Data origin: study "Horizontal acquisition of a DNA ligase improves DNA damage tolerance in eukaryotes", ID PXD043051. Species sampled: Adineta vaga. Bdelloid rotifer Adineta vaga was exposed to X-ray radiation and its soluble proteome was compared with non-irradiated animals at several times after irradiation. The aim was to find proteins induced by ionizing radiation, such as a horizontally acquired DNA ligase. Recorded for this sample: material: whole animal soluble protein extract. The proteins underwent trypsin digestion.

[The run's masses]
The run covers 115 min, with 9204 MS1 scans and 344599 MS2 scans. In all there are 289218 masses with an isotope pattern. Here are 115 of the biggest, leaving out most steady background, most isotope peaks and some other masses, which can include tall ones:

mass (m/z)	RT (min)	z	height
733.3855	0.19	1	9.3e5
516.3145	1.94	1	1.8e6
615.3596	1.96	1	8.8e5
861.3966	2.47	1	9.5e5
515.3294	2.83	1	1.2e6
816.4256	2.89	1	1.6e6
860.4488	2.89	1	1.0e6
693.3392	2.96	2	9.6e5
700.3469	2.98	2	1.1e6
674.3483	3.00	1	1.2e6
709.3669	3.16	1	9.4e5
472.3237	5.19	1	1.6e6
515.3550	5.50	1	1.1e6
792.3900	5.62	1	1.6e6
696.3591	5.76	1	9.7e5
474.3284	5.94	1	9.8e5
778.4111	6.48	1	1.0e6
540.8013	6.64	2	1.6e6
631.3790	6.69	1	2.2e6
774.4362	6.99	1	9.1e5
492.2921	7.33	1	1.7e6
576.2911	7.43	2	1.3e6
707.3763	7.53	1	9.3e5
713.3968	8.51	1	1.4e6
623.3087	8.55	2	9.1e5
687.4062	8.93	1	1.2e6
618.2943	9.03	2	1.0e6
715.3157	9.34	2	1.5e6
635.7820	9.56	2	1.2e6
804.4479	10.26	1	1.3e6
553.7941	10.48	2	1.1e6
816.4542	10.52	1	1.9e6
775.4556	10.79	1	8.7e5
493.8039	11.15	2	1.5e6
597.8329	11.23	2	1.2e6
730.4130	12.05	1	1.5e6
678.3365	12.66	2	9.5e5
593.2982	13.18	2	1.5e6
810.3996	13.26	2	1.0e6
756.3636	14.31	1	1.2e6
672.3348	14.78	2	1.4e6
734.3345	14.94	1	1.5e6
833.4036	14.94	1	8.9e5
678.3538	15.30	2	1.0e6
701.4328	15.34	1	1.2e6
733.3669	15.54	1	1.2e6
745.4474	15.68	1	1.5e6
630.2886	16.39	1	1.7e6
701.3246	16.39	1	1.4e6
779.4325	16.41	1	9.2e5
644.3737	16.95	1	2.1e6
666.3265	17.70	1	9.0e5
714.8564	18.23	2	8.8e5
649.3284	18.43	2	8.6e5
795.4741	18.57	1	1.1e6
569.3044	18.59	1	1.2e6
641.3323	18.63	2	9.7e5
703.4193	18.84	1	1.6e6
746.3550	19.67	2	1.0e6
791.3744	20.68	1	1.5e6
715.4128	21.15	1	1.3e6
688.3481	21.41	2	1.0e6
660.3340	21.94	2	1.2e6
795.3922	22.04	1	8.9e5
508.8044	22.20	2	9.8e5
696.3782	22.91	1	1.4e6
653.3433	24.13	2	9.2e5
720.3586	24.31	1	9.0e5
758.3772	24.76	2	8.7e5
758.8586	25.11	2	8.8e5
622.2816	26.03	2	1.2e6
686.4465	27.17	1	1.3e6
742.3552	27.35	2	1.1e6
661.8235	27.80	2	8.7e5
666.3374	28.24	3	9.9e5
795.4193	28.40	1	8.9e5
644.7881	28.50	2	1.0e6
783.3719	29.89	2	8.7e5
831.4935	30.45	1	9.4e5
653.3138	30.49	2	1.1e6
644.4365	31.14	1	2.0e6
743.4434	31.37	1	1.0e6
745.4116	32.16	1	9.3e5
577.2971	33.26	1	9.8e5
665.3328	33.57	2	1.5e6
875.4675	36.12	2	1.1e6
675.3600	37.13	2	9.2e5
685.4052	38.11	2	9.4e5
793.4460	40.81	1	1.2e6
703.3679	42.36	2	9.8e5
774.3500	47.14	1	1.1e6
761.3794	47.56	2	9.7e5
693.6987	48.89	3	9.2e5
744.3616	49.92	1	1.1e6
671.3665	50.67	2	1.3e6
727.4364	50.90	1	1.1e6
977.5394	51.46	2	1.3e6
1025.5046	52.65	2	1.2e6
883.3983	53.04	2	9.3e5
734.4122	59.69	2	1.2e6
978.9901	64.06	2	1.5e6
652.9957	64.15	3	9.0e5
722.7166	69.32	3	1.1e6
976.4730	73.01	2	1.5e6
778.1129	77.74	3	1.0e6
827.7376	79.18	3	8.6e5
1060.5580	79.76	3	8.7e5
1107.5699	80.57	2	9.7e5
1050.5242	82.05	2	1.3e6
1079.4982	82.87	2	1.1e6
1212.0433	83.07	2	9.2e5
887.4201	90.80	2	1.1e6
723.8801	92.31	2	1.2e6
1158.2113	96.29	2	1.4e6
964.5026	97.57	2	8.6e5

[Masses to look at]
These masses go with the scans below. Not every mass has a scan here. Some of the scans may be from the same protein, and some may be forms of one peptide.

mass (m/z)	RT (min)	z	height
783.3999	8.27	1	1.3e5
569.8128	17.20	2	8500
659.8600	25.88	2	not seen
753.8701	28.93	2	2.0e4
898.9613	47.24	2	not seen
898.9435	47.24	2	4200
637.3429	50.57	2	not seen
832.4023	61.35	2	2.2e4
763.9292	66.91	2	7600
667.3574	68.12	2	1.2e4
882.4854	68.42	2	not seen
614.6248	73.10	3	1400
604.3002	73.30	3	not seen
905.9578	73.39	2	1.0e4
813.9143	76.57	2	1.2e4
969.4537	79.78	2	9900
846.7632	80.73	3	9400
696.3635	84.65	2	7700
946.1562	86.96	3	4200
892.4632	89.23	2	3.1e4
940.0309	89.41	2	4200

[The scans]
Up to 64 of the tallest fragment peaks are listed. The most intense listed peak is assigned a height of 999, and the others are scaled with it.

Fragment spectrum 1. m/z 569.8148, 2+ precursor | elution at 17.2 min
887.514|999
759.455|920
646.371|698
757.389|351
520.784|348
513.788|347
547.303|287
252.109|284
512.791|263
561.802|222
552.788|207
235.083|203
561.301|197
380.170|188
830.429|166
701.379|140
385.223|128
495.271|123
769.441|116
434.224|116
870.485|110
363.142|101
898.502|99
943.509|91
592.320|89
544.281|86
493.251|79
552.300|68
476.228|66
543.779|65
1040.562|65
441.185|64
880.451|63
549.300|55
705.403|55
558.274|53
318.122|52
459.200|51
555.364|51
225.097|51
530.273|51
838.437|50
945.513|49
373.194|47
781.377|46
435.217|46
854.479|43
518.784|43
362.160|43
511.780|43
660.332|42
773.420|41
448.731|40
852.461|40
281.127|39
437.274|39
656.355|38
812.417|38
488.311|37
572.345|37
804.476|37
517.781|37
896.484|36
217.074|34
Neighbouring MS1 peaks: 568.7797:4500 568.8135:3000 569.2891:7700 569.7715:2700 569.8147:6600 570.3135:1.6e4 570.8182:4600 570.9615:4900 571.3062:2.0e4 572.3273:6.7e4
Match: NHQIVIVC[Carbamidomethyl]R 0.99
Protein: Adenylyltransferase and sulfurtransferase MOCS3 homolog (EDS130_LOCUS11519, A0A814BYP2, Adineta ricciae)
Fragment assignments: y7 (887.514) | y6 (759.455) | y5 (646.371) | y4 (547.303) | b2 (252.109) | y8^2 (512.791) | parent-17^2 M+1 (561.802) | b2-17 (235.083) | parent-17^2 (561.301) | b3 (380.170) | y3 (434.224) | y7-17 (870.485) | b3-17 (363.142) | b5 (592.320) | b4 (493.251) | b4-17 (476.228) | b6 (705.403) | y2-17 (318.122) | y4-17 (530.273) | int(IVC[Carbamidomethyl]) (373.194) | b3-18 (362.160) | b7 (804.476)

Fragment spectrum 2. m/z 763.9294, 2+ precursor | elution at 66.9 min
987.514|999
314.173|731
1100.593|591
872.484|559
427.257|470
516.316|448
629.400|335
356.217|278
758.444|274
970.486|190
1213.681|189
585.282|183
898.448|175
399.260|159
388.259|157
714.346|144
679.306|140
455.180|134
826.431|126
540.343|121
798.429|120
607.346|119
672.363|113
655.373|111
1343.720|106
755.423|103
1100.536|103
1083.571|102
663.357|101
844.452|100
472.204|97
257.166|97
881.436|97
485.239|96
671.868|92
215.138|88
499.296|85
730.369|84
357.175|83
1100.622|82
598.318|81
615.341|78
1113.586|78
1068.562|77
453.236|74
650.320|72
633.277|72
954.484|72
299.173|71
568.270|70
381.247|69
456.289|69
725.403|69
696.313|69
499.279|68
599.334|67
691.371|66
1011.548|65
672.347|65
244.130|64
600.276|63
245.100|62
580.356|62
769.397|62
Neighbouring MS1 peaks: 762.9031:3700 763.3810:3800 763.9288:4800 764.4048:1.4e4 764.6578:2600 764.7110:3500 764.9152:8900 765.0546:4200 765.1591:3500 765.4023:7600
Match: AIELLDNEIQLQK 0.99
Protein: a variant or close relative of TIR domain-containing protein (EDS130_LOCUS4936, A0A813T0Z6, Adineta ricciae)
Fragment assignments: y8 (987.514) | b3 (314.173) | y9 (1100.593) | y7 (872.484) | b4 (427.257) | y4 (516.316) | y5 (629.400) | int(IEL) (356.217) | y6 (758.444) | y8-17 (970.486) | y10 (1213.681) | b8 (898.448) | a4 (399.260) | y3 (388.259) | b5 (540.343) | y10^2 (607.346) | y11^2 M+1 (672.363) | b6 (655.373) | parent-17^2 (755.423) | y9-17 (1083.571) | y11-17^2 (663.357) | int(LDNE) (472.204) | b8-17 (881.436) | int(NEIQ) (485.239) | y11^2 (671.868) | b9 (1011.548)

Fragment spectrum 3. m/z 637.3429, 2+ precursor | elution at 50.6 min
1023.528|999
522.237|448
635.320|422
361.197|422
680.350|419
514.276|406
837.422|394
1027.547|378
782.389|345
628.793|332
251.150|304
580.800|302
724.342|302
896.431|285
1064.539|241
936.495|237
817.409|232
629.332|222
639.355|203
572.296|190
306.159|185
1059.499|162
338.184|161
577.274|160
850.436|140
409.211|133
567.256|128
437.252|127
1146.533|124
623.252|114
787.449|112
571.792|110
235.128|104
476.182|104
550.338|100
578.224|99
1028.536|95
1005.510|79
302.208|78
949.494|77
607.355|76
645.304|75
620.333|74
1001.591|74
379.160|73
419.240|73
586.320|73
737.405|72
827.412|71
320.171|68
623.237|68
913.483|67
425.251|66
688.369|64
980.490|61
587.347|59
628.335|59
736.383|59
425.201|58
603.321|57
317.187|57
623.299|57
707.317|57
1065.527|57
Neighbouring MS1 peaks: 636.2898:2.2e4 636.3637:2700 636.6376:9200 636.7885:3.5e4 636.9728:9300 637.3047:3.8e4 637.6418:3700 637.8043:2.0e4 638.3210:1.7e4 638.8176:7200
Match: IHSVIFTDWR 0.99
Protein: Golgi apparatus protein 1 (XAT740_LOCUS28082, A0A815CM60, Adineta ricciae)
Fragment assignments: y8 (1023.528) | y2 (361.197) | y6 (837.422) | b2 (251.150) | y9^2 (580.800) | y5 (724.342) | y7 (936.495) | b3 (338.184) | y4 (577.274) | b4 (437.252) | y9-18^2 (571.792) | b5 (550.338) | y8-18 (1005.510) | b4-18 (419.240) | b3-18 (320.171) | b8 (913.483) | parent-18^2 (628.335) | y5-17 (707.317)

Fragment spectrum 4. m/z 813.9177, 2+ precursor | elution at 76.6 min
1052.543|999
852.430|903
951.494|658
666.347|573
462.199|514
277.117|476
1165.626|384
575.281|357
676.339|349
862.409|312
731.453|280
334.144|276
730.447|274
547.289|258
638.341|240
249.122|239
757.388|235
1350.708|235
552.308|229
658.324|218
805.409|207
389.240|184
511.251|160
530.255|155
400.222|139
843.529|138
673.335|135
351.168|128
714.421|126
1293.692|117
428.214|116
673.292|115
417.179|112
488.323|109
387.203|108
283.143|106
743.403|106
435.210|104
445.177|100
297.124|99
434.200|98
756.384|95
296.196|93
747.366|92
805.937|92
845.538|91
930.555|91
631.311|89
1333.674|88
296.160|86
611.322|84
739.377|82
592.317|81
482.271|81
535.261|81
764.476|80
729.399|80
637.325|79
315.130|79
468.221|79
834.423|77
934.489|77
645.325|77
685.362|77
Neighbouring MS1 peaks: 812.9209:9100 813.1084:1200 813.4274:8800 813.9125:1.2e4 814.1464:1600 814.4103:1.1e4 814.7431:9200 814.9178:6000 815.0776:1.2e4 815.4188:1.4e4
Match: FEGQLTVWNYLEK 0.99
Protein: Adenylyltransferase and sulfurtransferase MOCS3 homolog (EDS130_LOCUS11519, A0A814BYP2, Adineta ricciae)
Fragment assignments: y8 (1052.543) | y6 (852.430) | y7 (951.494) | y5 (666.347) | b4 (462.199) | b2 (277.117) | y9 (1165.626) | b5 (575.281) | b6 (676.339) | b3 (334.144) | a5 (547.289) | y10-18^2 (638.341) | a2 (249.122) | b7-18 (757.388) | y11 (1350.708) | y4 (552.308) | b6-18 (658.324) | parent-17^2 (805.409) | y3 (389.240) | int(GQLT) (400.222) | y10 (1293.692) | int(EGQL) (428.214) | int(TVW) (387.203) | b4-17 (445.177) | b11-18 (1333.674) | int(EGQ) (315.130) | y6-18 (834.423)

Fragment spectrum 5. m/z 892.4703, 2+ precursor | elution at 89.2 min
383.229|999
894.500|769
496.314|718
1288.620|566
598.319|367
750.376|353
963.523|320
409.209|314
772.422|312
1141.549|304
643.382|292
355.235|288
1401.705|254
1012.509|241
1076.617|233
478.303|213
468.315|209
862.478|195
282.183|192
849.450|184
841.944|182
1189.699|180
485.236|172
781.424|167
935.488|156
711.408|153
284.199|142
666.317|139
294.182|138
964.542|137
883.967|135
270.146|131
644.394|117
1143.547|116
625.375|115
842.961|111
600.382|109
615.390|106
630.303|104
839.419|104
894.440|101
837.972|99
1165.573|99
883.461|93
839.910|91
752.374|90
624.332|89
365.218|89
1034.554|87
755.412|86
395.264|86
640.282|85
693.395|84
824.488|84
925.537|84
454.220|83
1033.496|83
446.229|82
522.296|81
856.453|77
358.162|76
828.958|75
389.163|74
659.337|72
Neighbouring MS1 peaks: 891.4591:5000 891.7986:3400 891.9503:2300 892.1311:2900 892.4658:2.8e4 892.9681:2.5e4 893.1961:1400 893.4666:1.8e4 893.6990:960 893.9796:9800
Match: TPALIFEYVNNLDFK 0.75
Fragment assignments: b4 (383.229) | b5 (496.314) | y10 (1288.620) | y6 (750.376) | y3 (409.209) | b7 (772.422) | y9 (1141.549) | b6 (643.382) | a4 (355.235) | y11 (1401.705) | y8 (1012.509) | b5-18 (478.303) | a5 (468.315) | int(PAL) (282.183) | y7 (849.450) | y14^2 (841.944) | b8 (935.488) | y2 (294.182) | parent-18^2 M+1 (883.967) | b3 (270.146) | b6-18 (625.375) | a6 (615.390) | parent-18^2 (883.461) | b4-18 (365.218) | b9 (1034.554) | int(PALI) (395.264) | y4 (522.296)

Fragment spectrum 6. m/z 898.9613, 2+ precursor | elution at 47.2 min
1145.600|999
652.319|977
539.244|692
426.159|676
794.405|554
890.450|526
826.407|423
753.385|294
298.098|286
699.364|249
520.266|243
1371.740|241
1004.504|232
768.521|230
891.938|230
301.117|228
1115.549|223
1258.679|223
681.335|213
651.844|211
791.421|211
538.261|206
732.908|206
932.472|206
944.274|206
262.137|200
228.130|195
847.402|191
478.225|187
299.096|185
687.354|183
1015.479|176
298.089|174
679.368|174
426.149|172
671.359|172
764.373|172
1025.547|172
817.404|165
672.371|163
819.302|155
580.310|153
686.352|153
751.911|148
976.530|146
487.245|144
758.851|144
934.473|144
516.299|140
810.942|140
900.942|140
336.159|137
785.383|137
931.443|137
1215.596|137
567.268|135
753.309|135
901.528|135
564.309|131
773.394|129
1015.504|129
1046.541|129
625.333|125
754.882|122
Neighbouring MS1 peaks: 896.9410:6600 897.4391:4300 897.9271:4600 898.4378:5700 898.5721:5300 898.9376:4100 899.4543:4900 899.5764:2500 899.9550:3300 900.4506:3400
Match: C[Carbamidomethyl]HQLLTIHNLASFDK 0.98
Protein: TIR domain-containing protein (EDS130_LOCUS4936, A0A813T0Z6, Adineta ricciae)
Fragment assignments: y10 (1145.600) | b5 (652.319) | b4 (539.244) | b3 (426.159) | y7 (794.405) | parent-17^2 (890.450) | b6 (753.385) | b2 (298.098) | y12 (1371.740) | y11 (1258.679) | y2 (262.137) | y4-18 (478.225) | b14-17^2 (817.404) | b12-17^2 (686.352) | y5 (567.268)

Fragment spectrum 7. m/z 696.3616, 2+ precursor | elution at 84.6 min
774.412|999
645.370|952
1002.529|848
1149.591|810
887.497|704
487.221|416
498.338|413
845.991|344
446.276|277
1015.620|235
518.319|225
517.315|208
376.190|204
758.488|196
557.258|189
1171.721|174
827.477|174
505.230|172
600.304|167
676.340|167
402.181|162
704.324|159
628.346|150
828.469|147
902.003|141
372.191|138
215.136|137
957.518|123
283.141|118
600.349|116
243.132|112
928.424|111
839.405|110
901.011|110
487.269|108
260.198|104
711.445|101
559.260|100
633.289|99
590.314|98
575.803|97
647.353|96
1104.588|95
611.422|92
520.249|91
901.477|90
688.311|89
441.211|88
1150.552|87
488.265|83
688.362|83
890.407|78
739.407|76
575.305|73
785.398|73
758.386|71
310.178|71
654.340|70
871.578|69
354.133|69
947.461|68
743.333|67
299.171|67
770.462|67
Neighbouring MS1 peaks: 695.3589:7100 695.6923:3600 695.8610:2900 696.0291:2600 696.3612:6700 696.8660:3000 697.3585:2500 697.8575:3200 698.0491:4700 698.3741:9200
Match: EIFDLEQAWLK 0.99
Protein: Coiled-coil domain-containing protein 40 (XAT740_LOCUS27624, A0A815BTF2, Adineta ricciae)
Fragment assignments: y6 (774.412) | y5 (645.370) | y8 (1002.529) | y9 (1149.591) | y7 (887.497) | b4-18 (487.221) | y3 (446.276) | y4 (517.315) | int(IFD) (376.190) | b4 (505.230) | b5-18 (600.304) | y5-17 (628.346) | b3-18 (372.191) | a2 (215.136) | b2 (243.132) | b8-18 (928.424) | y2 (260.198) | y9^2 M+1 (575.803) | y9^2 (575.305)

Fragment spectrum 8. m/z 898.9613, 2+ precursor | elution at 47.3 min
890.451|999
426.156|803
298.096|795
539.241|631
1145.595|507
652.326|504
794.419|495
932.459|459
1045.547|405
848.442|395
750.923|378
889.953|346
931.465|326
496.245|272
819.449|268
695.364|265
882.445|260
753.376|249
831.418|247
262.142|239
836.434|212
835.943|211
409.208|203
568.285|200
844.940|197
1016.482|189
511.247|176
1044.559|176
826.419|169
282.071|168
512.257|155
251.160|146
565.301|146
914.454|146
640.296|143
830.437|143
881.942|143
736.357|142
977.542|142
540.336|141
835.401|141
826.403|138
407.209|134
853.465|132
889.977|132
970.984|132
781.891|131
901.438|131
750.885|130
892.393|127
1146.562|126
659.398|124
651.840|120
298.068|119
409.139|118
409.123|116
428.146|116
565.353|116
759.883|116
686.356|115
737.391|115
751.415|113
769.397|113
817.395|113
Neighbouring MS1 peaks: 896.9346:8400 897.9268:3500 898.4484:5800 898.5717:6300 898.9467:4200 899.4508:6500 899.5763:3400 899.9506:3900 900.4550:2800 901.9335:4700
The same precursor as scan 6 and at about the same time. Shared peaks include that scan's b2, b3, b4, b5, b6, y2, y7 and y10.
Match: C[Carbamidomethyl]HQLLTIHNLASFDK 0.99
Protein: TIR domain-containing protein (EDS130_LOCUS4936, A0A813T0Z6, Adineta ricciae)
Fragment assignments: parent-17^2 (890.451) | b3 (426.156) | b2 (298.096) | b4 (539.241) | y10 (1145.595) | b5 (652.326) | y7 (794.419) | b7-18 (848.442) | parent-18^2 (889.953) | y8 (931.465) | y4 (496.245) | b6 (753.376) | y2 (262.142) | y3 (409.208) | a4 (511.247) | y9 (1044.559) | y8-17 (914.454) | b6-17 (736.357) | b3-17 (409.123) | b13-17^2 (759.883) | b12-17^2 (686.356) | b14-17^2 (817.395)

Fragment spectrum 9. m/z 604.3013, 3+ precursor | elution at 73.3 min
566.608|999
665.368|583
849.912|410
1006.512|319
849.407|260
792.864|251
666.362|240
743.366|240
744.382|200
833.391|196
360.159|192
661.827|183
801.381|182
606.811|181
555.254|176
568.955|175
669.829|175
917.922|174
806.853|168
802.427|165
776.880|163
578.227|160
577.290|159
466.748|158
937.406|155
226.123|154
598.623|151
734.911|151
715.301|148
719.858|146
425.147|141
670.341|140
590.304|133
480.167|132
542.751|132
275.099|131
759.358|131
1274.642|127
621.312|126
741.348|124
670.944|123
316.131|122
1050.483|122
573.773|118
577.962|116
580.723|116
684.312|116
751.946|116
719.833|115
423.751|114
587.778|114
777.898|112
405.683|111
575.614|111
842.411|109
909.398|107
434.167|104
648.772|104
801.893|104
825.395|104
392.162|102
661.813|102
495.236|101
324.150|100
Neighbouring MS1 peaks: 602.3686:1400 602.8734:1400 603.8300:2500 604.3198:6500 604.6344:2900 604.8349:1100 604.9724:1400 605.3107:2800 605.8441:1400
Match: unknown

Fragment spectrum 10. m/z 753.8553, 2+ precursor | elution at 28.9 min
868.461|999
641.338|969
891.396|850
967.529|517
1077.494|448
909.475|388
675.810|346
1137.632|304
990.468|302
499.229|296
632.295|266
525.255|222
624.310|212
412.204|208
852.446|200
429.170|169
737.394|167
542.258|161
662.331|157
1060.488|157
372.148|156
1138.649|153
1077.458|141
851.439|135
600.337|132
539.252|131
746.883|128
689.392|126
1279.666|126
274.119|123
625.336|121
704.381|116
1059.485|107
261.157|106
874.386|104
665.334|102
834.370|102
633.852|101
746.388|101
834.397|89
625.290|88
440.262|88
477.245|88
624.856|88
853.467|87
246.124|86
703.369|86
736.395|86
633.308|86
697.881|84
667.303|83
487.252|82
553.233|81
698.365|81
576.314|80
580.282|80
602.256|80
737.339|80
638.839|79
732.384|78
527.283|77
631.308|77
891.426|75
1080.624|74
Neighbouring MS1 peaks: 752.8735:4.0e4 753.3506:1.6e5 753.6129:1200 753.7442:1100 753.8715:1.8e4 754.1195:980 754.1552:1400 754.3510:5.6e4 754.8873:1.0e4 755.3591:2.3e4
Match: GVSWSVGGDHTYNK 0.99
Protein: Phospholipase B1, membrane-associated (EDS130_LOCUS11995, A0A814CSL0, Adineta ricciae)
Fragment assignments: y8 (891.396) | y10 (1077.494) | y12^2 (675.810) | y9 (990.468) | b5-18 (499.229) | y11^2 (632.295) | b4-18 (412.204) | y5 (662.331) | y10-17 (1060.488) | y10^2 (539.252) | y10-18 (1059.485) | y2 (261.157) | y8-17 (874.386) | y7 (834.370) | y12-17^2 (667.303)

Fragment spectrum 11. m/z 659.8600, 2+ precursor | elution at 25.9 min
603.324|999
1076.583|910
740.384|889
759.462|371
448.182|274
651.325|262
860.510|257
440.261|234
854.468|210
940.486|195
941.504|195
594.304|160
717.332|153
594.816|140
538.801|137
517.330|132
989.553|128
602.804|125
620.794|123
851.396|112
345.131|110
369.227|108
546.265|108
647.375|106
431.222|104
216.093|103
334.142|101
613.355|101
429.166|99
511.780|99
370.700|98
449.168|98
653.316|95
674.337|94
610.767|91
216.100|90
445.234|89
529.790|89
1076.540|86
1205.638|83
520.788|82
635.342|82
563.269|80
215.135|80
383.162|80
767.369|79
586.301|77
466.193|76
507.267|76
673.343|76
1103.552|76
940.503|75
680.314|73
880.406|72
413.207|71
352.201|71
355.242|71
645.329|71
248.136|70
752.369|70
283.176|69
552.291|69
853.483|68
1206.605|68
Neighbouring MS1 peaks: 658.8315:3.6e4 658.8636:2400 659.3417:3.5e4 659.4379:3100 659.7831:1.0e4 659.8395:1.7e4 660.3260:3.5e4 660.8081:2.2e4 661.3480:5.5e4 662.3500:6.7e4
Match: LESETLELEKK 0.99
Protein: Coiled-coil domain-containing protein 40 (XAT740_LOCUS27624, A0A815BTF2, Adineta ricciae)
Fragment assignments: y10^2 (603.324) | y9 (1076.583) | y6 (759.462) | y7 (860.510) | y10-18^2 (594.304) | y9^2 (538.801) | y4 (517.330) | y8 (989.553) | y9-18^2 (529.790) | y10 (1205.638) | b6 (673.343)
Likely interfering peptide: NTYSIHYAPPR, charge 2, m/z 659.83; its peaks: b2 (216.100) | y3 (369.227) | y4 (440.261) | b4 (466.193) | y6 (740.384) | y8 (940.503)

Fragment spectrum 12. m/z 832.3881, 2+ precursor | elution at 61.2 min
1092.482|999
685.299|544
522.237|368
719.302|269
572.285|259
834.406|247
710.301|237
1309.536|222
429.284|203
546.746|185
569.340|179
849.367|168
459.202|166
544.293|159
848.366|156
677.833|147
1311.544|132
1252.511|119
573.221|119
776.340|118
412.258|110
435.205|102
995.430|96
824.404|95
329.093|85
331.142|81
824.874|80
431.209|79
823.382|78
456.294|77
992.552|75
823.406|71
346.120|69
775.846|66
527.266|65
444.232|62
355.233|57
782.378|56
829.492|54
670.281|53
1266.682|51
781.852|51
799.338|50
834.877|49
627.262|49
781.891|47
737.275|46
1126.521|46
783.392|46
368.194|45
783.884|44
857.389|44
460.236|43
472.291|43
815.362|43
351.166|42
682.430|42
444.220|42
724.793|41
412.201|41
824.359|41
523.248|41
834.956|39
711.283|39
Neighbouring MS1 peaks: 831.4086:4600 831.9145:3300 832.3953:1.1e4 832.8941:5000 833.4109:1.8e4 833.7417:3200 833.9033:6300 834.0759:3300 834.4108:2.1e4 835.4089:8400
Match: LLQGC[Carbamidomethyl]PFYYSMER 0.99
Protein: TIR domain-containing protein (EDS130_LOCUS4936, A0A813T0Z6, Adineta ricciae)
Fragment assignments: y8 (1092.482) | y5 (685.299) | y4 (522.237) | y11^2 (719.302) | b5 (572.285) | y11-18^2 (710.301) | y10 (1309.536) | y8^2 (546.746) | y6 M+1 (849.367) | int(LQGC[Carbamidomethyl]) (459.202) | a5 (544.293) | y6 (848.366) | y9 (1252.511) | b4 (412.258) | y3 (435.205) | y7 (995.430) | parent-18^2 (823.382) | int(QGC[Carbamidomethyl]) (346.120) | y12^2 (775.846) | b3 (355.233)
Likely interfering peptide: VHC[Carbamidomethyl]C[Carbamidomethyl]LYFLPPSIR, charge 2, m/z 831.42; its peaks: y4 (472.291) | y5 (569.340) | b5 (670.281) | y6 (682.430) | y7 (829.492) | y8 (992.552)

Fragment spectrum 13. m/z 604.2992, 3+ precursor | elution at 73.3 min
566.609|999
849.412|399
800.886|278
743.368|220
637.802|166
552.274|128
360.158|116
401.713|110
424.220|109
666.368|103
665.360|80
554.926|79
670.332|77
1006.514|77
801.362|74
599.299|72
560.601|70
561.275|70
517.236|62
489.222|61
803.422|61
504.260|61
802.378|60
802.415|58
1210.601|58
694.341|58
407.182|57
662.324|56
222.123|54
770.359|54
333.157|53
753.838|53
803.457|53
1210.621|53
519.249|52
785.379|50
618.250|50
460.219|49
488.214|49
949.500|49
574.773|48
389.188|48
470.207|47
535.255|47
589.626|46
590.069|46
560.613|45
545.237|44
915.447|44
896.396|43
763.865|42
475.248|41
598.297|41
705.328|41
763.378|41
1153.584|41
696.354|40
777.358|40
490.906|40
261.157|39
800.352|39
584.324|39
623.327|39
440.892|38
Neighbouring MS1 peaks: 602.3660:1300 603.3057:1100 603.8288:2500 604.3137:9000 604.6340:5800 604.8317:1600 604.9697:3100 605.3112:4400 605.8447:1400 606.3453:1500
Match: no peptide assigned

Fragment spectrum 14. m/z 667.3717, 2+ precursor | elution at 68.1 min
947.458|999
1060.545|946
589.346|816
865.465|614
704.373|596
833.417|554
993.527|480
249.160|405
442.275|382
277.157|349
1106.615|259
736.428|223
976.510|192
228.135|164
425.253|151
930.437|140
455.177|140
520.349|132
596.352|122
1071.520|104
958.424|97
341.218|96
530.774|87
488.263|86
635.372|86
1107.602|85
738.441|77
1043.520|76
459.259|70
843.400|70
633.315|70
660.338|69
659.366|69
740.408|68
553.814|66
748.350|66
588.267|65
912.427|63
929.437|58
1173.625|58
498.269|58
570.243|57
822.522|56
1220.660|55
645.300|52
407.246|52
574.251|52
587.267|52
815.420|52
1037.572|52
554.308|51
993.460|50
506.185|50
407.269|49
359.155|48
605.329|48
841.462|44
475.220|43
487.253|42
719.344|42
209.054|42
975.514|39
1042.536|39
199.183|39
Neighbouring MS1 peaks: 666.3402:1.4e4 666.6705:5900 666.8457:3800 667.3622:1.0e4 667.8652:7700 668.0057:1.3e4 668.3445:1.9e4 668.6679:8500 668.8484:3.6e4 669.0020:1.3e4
Match: LNIQETDIFLK 0.99
Protein: TIR domain-containing protein (EDS130_LOCUS4936, A0A813T0Z6, Adineta ricciae)
Fragment assignments: y7 (865.465) | y8 (993.527) | y9 (1106.615) | y6 (736.428) | y8-17 (976.510) | b2 (228.135) | y4 (520.349) | b3 (341.218) | y8-18^2 (488.263) | y5 (635.372) | y9^2 (553.814) | y10 (1220.660) | y3 (407.269) | int(QET) (359.155) | y8-18 (975.514)

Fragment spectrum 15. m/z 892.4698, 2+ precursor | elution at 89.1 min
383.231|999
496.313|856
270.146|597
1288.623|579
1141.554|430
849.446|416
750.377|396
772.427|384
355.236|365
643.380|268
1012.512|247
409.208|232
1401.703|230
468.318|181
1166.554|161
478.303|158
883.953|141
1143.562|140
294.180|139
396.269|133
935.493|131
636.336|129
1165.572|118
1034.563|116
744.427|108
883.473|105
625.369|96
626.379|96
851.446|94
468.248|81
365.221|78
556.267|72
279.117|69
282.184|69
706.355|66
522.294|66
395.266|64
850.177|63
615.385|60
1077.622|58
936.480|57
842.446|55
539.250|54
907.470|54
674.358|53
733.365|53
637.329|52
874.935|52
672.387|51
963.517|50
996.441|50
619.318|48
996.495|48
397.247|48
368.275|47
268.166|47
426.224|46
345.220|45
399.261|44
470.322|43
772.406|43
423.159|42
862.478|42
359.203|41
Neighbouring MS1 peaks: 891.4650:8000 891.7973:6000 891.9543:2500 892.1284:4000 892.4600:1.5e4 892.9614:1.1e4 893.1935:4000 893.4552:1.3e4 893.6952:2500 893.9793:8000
Match: TPALIFEYVNNLDFK 0.75
Fragment assignments: b4 (383.231) | b5 (496.313) | b3 (270.146) | y10 (1288.623) | y9 (1141.554) | y7 (849.446) | y6 (750.377) | b7 (772.427) | a4 (355.236) | b6 (643.380) | y8 (1012.512) | y3 (409.208) | y11 (1401.703) | a5 (468.318) | b5-18 (478.303) | parent-17^2 (883.953) | y2 (294.180) | b8 (935.493) | y5 (636.336) | b9 (1034.563) | a7 (744.427) | parent-18^2 (883.473) | b6-18 (625.369) | b4-18 (365.221) | int(PAL) (282.184) | y4 (522.294) | int(PALI) (395.266) | a6 (615.385) | int(FEYV) (539.250) | y5-17 (619.318)

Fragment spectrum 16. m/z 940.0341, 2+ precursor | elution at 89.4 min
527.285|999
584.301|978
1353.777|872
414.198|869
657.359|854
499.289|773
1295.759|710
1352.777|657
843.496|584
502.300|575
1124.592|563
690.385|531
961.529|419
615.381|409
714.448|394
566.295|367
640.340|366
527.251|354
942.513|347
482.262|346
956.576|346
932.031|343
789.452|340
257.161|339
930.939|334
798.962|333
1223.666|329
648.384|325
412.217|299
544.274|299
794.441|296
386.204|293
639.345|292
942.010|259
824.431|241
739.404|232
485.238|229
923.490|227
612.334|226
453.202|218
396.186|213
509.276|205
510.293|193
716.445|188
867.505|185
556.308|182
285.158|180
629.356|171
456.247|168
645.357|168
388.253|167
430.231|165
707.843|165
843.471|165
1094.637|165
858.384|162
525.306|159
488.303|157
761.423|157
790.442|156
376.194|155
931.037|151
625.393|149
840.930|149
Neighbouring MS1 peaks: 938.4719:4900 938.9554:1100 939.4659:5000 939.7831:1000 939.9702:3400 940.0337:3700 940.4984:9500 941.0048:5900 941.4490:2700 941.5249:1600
Match: AGGVELGPLELEVLNLQK 0.70; or AGGVELGPLEIEVLNLQK 0.30
Protein: Coiled-coil domain-containing protein 40 (XAT740_LOCUS27624, A0A815BTF2, Adineta ricciae)
Fragment assignments, taking the likeliest candidate: b6 (527.285) | b7 (584.301) | y12 M+1 (1353.777) | b5 (414.198) | a6 (499.289) | y11 (1295.759) | y12 (1352.777) | y7 (843.496) | y4 (502.300) | y5 (615.381) | y6 (714.448) | b7-18 (566.295) | y8 (956.576) | y14-17^2 (789.452) | y2-18 (257.161) | y11^2 (648.384) | b9 (794.441) | a5 (386.204) | b10 (923.490) | b5-18 (396.186) | b6-18 (509.276) | a7 (556.308) | b4 (285.158) | int(EVLN) (456.247) | y3 (388.253) | parent-18^2 (931.037)

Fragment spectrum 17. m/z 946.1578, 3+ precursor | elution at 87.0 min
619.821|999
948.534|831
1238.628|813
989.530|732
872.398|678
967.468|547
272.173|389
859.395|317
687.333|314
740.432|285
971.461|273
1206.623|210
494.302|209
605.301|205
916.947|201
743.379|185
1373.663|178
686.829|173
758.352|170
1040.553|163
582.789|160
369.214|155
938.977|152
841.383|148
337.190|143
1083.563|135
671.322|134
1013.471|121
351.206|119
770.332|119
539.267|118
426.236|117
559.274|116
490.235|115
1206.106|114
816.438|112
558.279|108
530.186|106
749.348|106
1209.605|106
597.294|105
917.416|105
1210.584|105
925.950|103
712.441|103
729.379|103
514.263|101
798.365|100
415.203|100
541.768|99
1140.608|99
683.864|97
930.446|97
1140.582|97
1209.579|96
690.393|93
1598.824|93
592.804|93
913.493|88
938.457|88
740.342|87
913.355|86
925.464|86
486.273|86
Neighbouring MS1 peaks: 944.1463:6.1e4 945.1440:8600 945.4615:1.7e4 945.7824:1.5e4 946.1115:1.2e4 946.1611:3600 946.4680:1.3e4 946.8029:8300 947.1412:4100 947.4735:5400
Match: GPISAMNSTPGPVYLLPGLVGSGFHDPR 0.85
Protein: Outer dense fiber protein 3 (BJG266_LOCUS18427, A0A819JIF7, Adineta steineri)
Fragment assignments: y12^2 (619.821) | y12 (1238.628) | y19^2 (989.530) | y8 (872.398) | y2 (272.173) | b9 (859.395) | y9 (971.461) | b8 (758.352) | int(PISA) (369.214) | b9-18 (841.383) | b4-18 (337.190) | y21^2 (1083.563) | b7 (671.322) | b11 (1013.471) | b6-18 (539.267) | b5 (426.236) | y23^2 (1206.106) | b13 (1209.605) | int(PGPVY) (514.263) | y7-17 (798.365) | y22^2 (1140.582) | b16 (1598.824) | b10-18 (938.457) | b8-18 (740.342)

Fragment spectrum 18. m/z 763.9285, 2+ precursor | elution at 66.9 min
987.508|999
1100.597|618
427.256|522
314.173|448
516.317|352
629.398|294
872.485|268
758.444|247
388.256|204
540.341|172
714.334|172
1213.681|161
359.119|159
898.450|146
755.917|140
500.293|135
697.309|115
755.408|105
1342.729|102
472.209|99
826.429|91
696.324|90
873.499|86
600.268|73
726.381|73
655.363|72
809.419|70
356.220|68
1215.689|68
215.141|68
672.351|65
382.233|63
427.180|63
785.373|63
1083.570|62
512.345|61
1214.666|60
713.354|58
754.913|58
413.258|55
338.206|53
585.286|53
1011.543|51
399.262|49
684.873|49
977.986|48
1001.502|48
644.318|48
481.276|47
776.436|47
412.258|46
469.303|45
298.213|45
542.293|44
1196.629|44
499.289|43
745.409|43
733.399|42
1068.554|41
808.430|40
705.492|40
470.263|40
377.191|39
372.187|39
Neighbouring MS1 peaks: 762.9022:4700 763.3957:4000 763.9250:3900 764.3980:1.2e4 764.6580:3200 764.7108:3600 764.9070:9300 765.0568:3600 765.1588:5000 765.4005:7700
Same precursor as scan 2 and at about the same time. Shared peaks include that scan's y3, y4, y5, y6, y7, y8, y9 and y10.
Match: AIELLDNEIQLQK 0.99
Protein: a variant or close relative of TIR domain-containing protein (EDS130_LOCUS4936, A0A813T0Z6, Adineta ricciae)
Fragment assignments: y8 (987.508) | y9 (1100.597) | b4 (427.256) | b3 (314.173) | y4 (516.317) | y5 (629.398) | y7 (872.485) | y6 (758.444) | y3 (388.256) | b5 (540.341) | y10 (1213.681) | int(DNE) (359.119) | b8 (898.450) | parent-17^2 (755.408) | y11 (1342.729) | b6 (655.363) | int(IEL) (356.220) | y9-17 (1083.570) | a5 (512.345) | parent-18^2 (754.913) | int(IEL-18) (338.206) | b9 (1011.543) | a4 (399.262) | int(IELL) (469.303) | y9-17^2 (542.293) | y4-17 (499.289)

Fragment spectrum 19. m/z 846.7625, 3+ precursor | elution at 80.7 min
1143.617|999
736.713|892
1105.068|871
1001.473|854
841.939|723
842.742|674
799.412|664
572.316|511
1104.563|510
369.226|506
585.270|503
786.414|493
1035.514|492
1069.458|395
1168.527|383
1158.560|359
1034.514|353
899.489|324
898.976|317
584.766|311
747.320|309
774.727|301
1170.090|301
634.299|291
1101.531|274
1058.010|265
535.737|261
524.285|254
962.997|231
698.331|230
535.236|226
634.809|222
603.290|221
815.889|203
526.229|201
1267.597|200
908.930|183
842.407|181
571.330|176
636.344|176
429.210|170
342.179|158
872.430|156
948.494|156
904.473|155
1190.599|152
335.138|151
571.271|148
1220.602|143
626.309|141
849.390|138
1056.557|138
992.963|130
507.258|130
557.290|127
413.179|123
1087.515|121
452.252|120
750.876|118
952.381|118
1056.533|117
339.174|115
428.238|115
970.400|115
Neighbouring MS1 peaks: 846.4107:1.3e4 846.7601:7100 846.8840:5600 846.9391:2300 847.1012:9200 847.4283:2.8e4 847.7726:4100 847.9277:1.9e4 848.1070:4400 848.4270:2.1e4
Match: YDGRDDFTVVVQPFMAKTVPPR 0.90
Protein: a variant or close relative of Phospholipase B1, membrane-associated (EDS130_LOCUS11995, A0A814CSL0, Adineta ricciae)
Fragment assignments: y10 (1143.617) | y10^2 (572.316) | y3 (369.226) | b9 (1069.458) | b10 (1168.527) | b10^2 (584.766) | b11^2 (634.299) | b9^2 M+1 (535.737) | b12^2 (698.331) | b9^2 (535.236) | b9-18^2 (526.229) | b11 (1267.597) | y11^2 (636.344) | b8-18 (952.381) | b8 (970.400)

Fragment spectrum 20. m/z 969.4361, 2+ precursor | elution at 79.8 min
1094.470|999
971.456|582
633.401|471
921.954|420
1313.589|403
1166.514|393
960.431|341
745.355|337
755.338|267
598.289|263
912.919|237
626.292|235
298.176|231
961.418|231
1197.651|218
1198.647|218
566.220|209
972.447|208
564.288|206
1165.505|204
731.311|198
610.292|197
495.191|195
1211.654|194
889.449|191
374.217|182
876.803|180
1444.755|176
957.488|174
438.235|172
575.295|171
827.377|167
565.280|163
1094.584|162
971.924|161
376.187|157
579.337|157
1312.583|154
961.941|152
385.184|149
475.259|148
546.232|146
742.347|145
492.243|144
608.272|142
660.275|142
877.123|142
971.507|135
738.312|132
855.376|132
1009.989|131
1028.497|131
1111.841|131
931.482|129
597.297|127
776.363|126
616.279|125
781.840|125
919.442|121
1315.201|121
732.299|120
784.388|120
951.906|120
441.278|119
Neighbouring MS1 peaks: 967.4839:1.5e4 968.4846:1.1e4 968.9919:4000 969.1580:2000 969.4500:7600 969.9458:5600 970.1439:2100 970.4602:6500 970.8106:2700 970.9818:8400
Match: IDFSYFAPDC[Carbamidomethyl]FHFSGK 0.99
Protein: Phospholipase B1, membrane-associated (EDS130_LOCUS11995, A0A814CSL0, Adineta ricciae)
Fragment assignments: y9 (1094.470) | parent-18^2 (960.431) | b6-18 (755.338) | a5 (598.289) | b5 (626.292) | y10 (1165.505) | y4 (438.235) | y5 (575.295) | b3 (376.187) | y11 (1312.583) | b5-18 (608.272) | y12^2 (738.312) | y14^2 (855.376) | y13^2 (781.840)

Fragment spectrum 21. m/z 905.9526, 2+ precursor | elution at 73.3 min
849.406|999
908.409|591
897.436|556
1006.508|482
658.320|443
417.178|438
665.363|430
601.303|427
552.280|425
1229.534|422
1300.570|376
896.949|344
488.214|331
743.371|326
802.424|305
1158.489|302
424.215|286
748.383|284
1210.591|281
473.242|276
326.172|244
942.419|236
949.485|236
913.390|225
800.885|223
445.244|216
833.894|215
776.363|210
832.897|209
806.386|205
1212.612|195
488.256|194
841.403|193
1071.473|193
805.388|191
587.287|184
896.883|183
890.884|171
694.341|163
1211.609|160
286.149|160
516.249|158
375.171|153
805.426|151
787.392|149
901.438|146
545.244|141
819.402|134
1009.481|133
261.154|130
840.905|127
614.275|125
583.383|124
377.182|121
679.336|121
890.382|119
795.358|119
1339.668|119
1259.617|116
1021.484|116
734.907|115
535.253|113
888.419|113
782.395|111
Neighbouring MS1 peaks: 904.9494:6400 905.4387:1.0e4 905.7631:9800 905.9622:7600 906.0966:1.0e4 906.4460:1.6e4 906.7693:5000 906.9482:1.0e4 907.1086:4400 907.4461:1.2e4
Match: no reliable match

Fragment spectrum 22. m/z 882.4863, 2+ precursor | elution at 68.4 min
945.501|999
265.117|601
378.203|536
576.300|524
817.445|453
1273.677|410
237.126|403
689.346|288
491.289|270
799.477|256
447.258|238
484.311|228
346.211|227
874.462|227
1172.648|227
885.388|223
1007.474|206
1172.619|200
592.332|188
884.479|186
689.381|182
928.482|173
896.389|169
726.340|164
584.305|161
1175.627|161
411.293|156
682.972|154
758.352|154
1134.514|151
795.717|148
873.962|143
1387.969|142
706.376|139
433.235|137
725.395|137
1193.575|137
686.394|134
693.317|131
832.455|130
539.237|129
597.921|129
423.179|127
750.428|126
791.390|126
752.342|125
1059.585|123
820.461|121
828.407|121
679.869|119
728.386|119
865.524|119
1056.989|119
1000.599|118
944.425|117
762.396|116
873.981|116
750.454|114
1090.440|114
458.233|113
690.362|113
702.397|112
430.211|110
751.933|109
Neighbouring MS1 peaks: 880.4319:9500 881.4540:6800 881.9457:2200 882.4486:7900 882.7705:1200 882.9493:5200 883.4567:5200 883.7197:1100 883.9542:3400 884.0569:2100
Match: TYLLTNIQQLETQAK 0.99
Protein: Coiled-coil domain-containing protein 40 (XAT740_LOCUS27624, A0A815BTF2, Adineta ricciae)
Fragment assignments: y8 (945.501) | b2 (265.117) | b3 (378.203) | y5 (576.300) | y7 (817.445) | y11 (1273.677) | a2 (237.126) | b6-17 (689.346) | b4 (491.289) | y4 (447.258) | y3 (346.211) | parent-17^2 M+1 (874.462) | y10 (1172.619) | b5 (592.332) | y6 (689.381) | y8-17 (928.482) | parent-17^2 (873.962) | b6 (706.376) | y13^2 (750.428)

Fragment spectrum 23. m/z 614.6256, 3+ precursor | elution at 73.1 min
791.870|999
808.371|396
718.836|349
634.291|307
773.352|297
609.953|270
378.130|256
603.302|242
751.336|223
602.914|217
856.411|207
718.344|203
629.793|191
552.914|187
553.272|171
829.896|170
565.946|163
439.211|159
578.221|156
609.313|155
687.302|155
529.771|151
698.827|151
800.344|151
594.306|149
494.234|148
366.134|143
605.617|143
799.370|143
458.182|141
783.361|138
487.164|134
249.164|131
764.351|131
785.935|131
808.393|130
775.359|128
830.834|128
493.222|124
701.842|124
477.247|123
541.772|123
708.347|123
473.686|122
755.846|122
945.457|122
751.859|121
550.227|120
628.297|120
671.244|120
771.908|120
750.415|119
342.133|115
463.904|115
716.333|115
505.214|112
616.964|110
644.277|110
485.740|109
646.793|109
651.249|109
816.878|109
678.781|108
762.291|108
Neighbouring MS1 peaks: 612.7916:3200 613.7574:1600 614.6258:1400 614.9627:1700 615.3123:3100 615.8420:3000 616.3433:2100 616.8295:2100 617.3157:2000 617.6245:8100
Match: MKFDDFLHTVNDFGR 0.99
Protein: Major facilitator superfamily (MFS) profile domain-containing protein (EDS130_LOCUS20237, A0A814PCA8, Adineta ricciae)
Fragment assignments: y13^2 (791.870) | int(FDD) (378.130) | y10^2 (603.302) | y12^2 (718.344) | y9^2 (529.771) | y10-18^2 (594.306) | y4 (494.234) | y13-17^2 (783.361) | y7 (808.393) | y8 (945.457) | b4-17 (505.214)

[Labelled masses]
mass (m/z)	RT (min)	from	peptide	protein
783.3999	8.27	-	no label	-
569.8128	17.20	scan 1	NHQIVIVC[Carbamidomethyl]R	Adenylyltransferase and sulfurtransferase MOCS3 homolog (A0A814BYP2)
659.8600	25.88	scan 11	LESETLELEKK	Coiled-coil domain-containing protein 40 (A0A815BTF2)
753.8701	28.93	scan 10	GVSWSVGGDHTYNK	Phospholipase B1, membrane-associated (A0A814CSL0)
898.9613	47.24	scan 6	C[Carbamidomethyl]HQLLTIHNLASFDK	TIR domain-containing protein (A0A813T0Z6)
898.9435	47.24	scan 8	C[Carbamidomethyl]HQLLTIHNLASFDK	TIR domain-containing protein (A0A813T0Z6)
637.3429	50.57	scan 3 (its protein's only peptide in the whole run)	IHSVIFTDWR	Golgi apparatus protein 1 (A0A815CM60) (rests on one peptide)
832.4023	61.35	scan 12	LLQGC[Carbamidomethyl]PFYYSMER	TIR domain-containing protein (A0A813T0Z6)
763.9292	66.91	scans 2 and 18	AIELLDNEIQLQK	a variant or close relative of TIR domain-containing protein (A0A813T0Z6)
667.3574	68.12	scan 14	LNIQETDIFLK	TIR domain-containing protein (A0A813T0Z6)
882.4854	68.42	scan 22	TYLLTNIQQLETQAK	Coiled-coil domain-containing protein 40 (A0A815BTF2)
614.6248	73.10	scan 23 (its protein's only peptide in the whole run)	MKFDDFLHTVNDFGR	Major facilitator superfamily (MFS) profile domain-containing protein (A0A814PCA8) (rests on one peptide)
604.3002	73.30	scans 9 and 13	no label	-
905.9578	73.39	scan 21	no label	-
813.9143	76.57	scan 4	FEGQLTVWNYLEK	Adenylyltransferase and sulfurtransferase MOCS3 homolog (A0A814BYP2)
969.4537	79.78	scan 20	IDFSYFAPDC[Carbamidomethyl]FHFSGK	Phospholipase B1, membrane-associated (A0A814CSL0)
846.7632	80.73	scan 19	YDGRDDFTVVVQPFMAKTVPPR	a variant or close relative of Phospholipase B1, membrane-associated (A0A814CSL0)
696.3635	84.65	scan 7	EIFDLEQAWLK	Coiled-coil domain-containing protein 40 (A0A815BTF2)
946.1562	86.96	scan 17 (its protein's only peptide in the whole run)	GPISAMNSTPGPVYLLPGLVGSGFHDPR	Outer dense fiber protein 3 (A0A819JIF7) (rests on one peptide)
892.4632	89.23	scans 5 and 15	TPALIFEYVNNLDFK (uncertain)	-
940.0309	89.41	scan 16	AGGVELGPLELEVLNLQK (I or L uncertain)	Coiled-coil domain-containing protein 40 (A0A815BTF2)

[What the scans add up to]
- Scans 1 and 4: 2 peptides of Adenylyltransferase and sulfurtransferase MOCS3 homolog (EDS130_LOCUS11519, A0A814BYP2, Adineta ricciae). These scans cover residues 163-175 and 350-358 of its 405 residues.
- Scans 2, 6, 8, 12, 14 and 18: 4 peptides of TIR domain-containing protein (EDS130_LOCUS4936, A0A813T0Z6, Adineta ricciae) or of its close relatives.
- Scans 7, 11, 16 and 22: 4 peptides of Coiled-coil domain-containing protein 40 (XAT740_LOCUS27624, A0A815BTF2, Adineta ricciae). These scans cover residues 262-272, 461-475, 523-540 and 548-558 of its 925 residues.
- Scans 10, 19 and 20: 3 peptides of Phospholipase B1, membrane-associated (EDS130_LOCUS11995, A0A814CSL0, Adineta ricciae) or of its close relatives.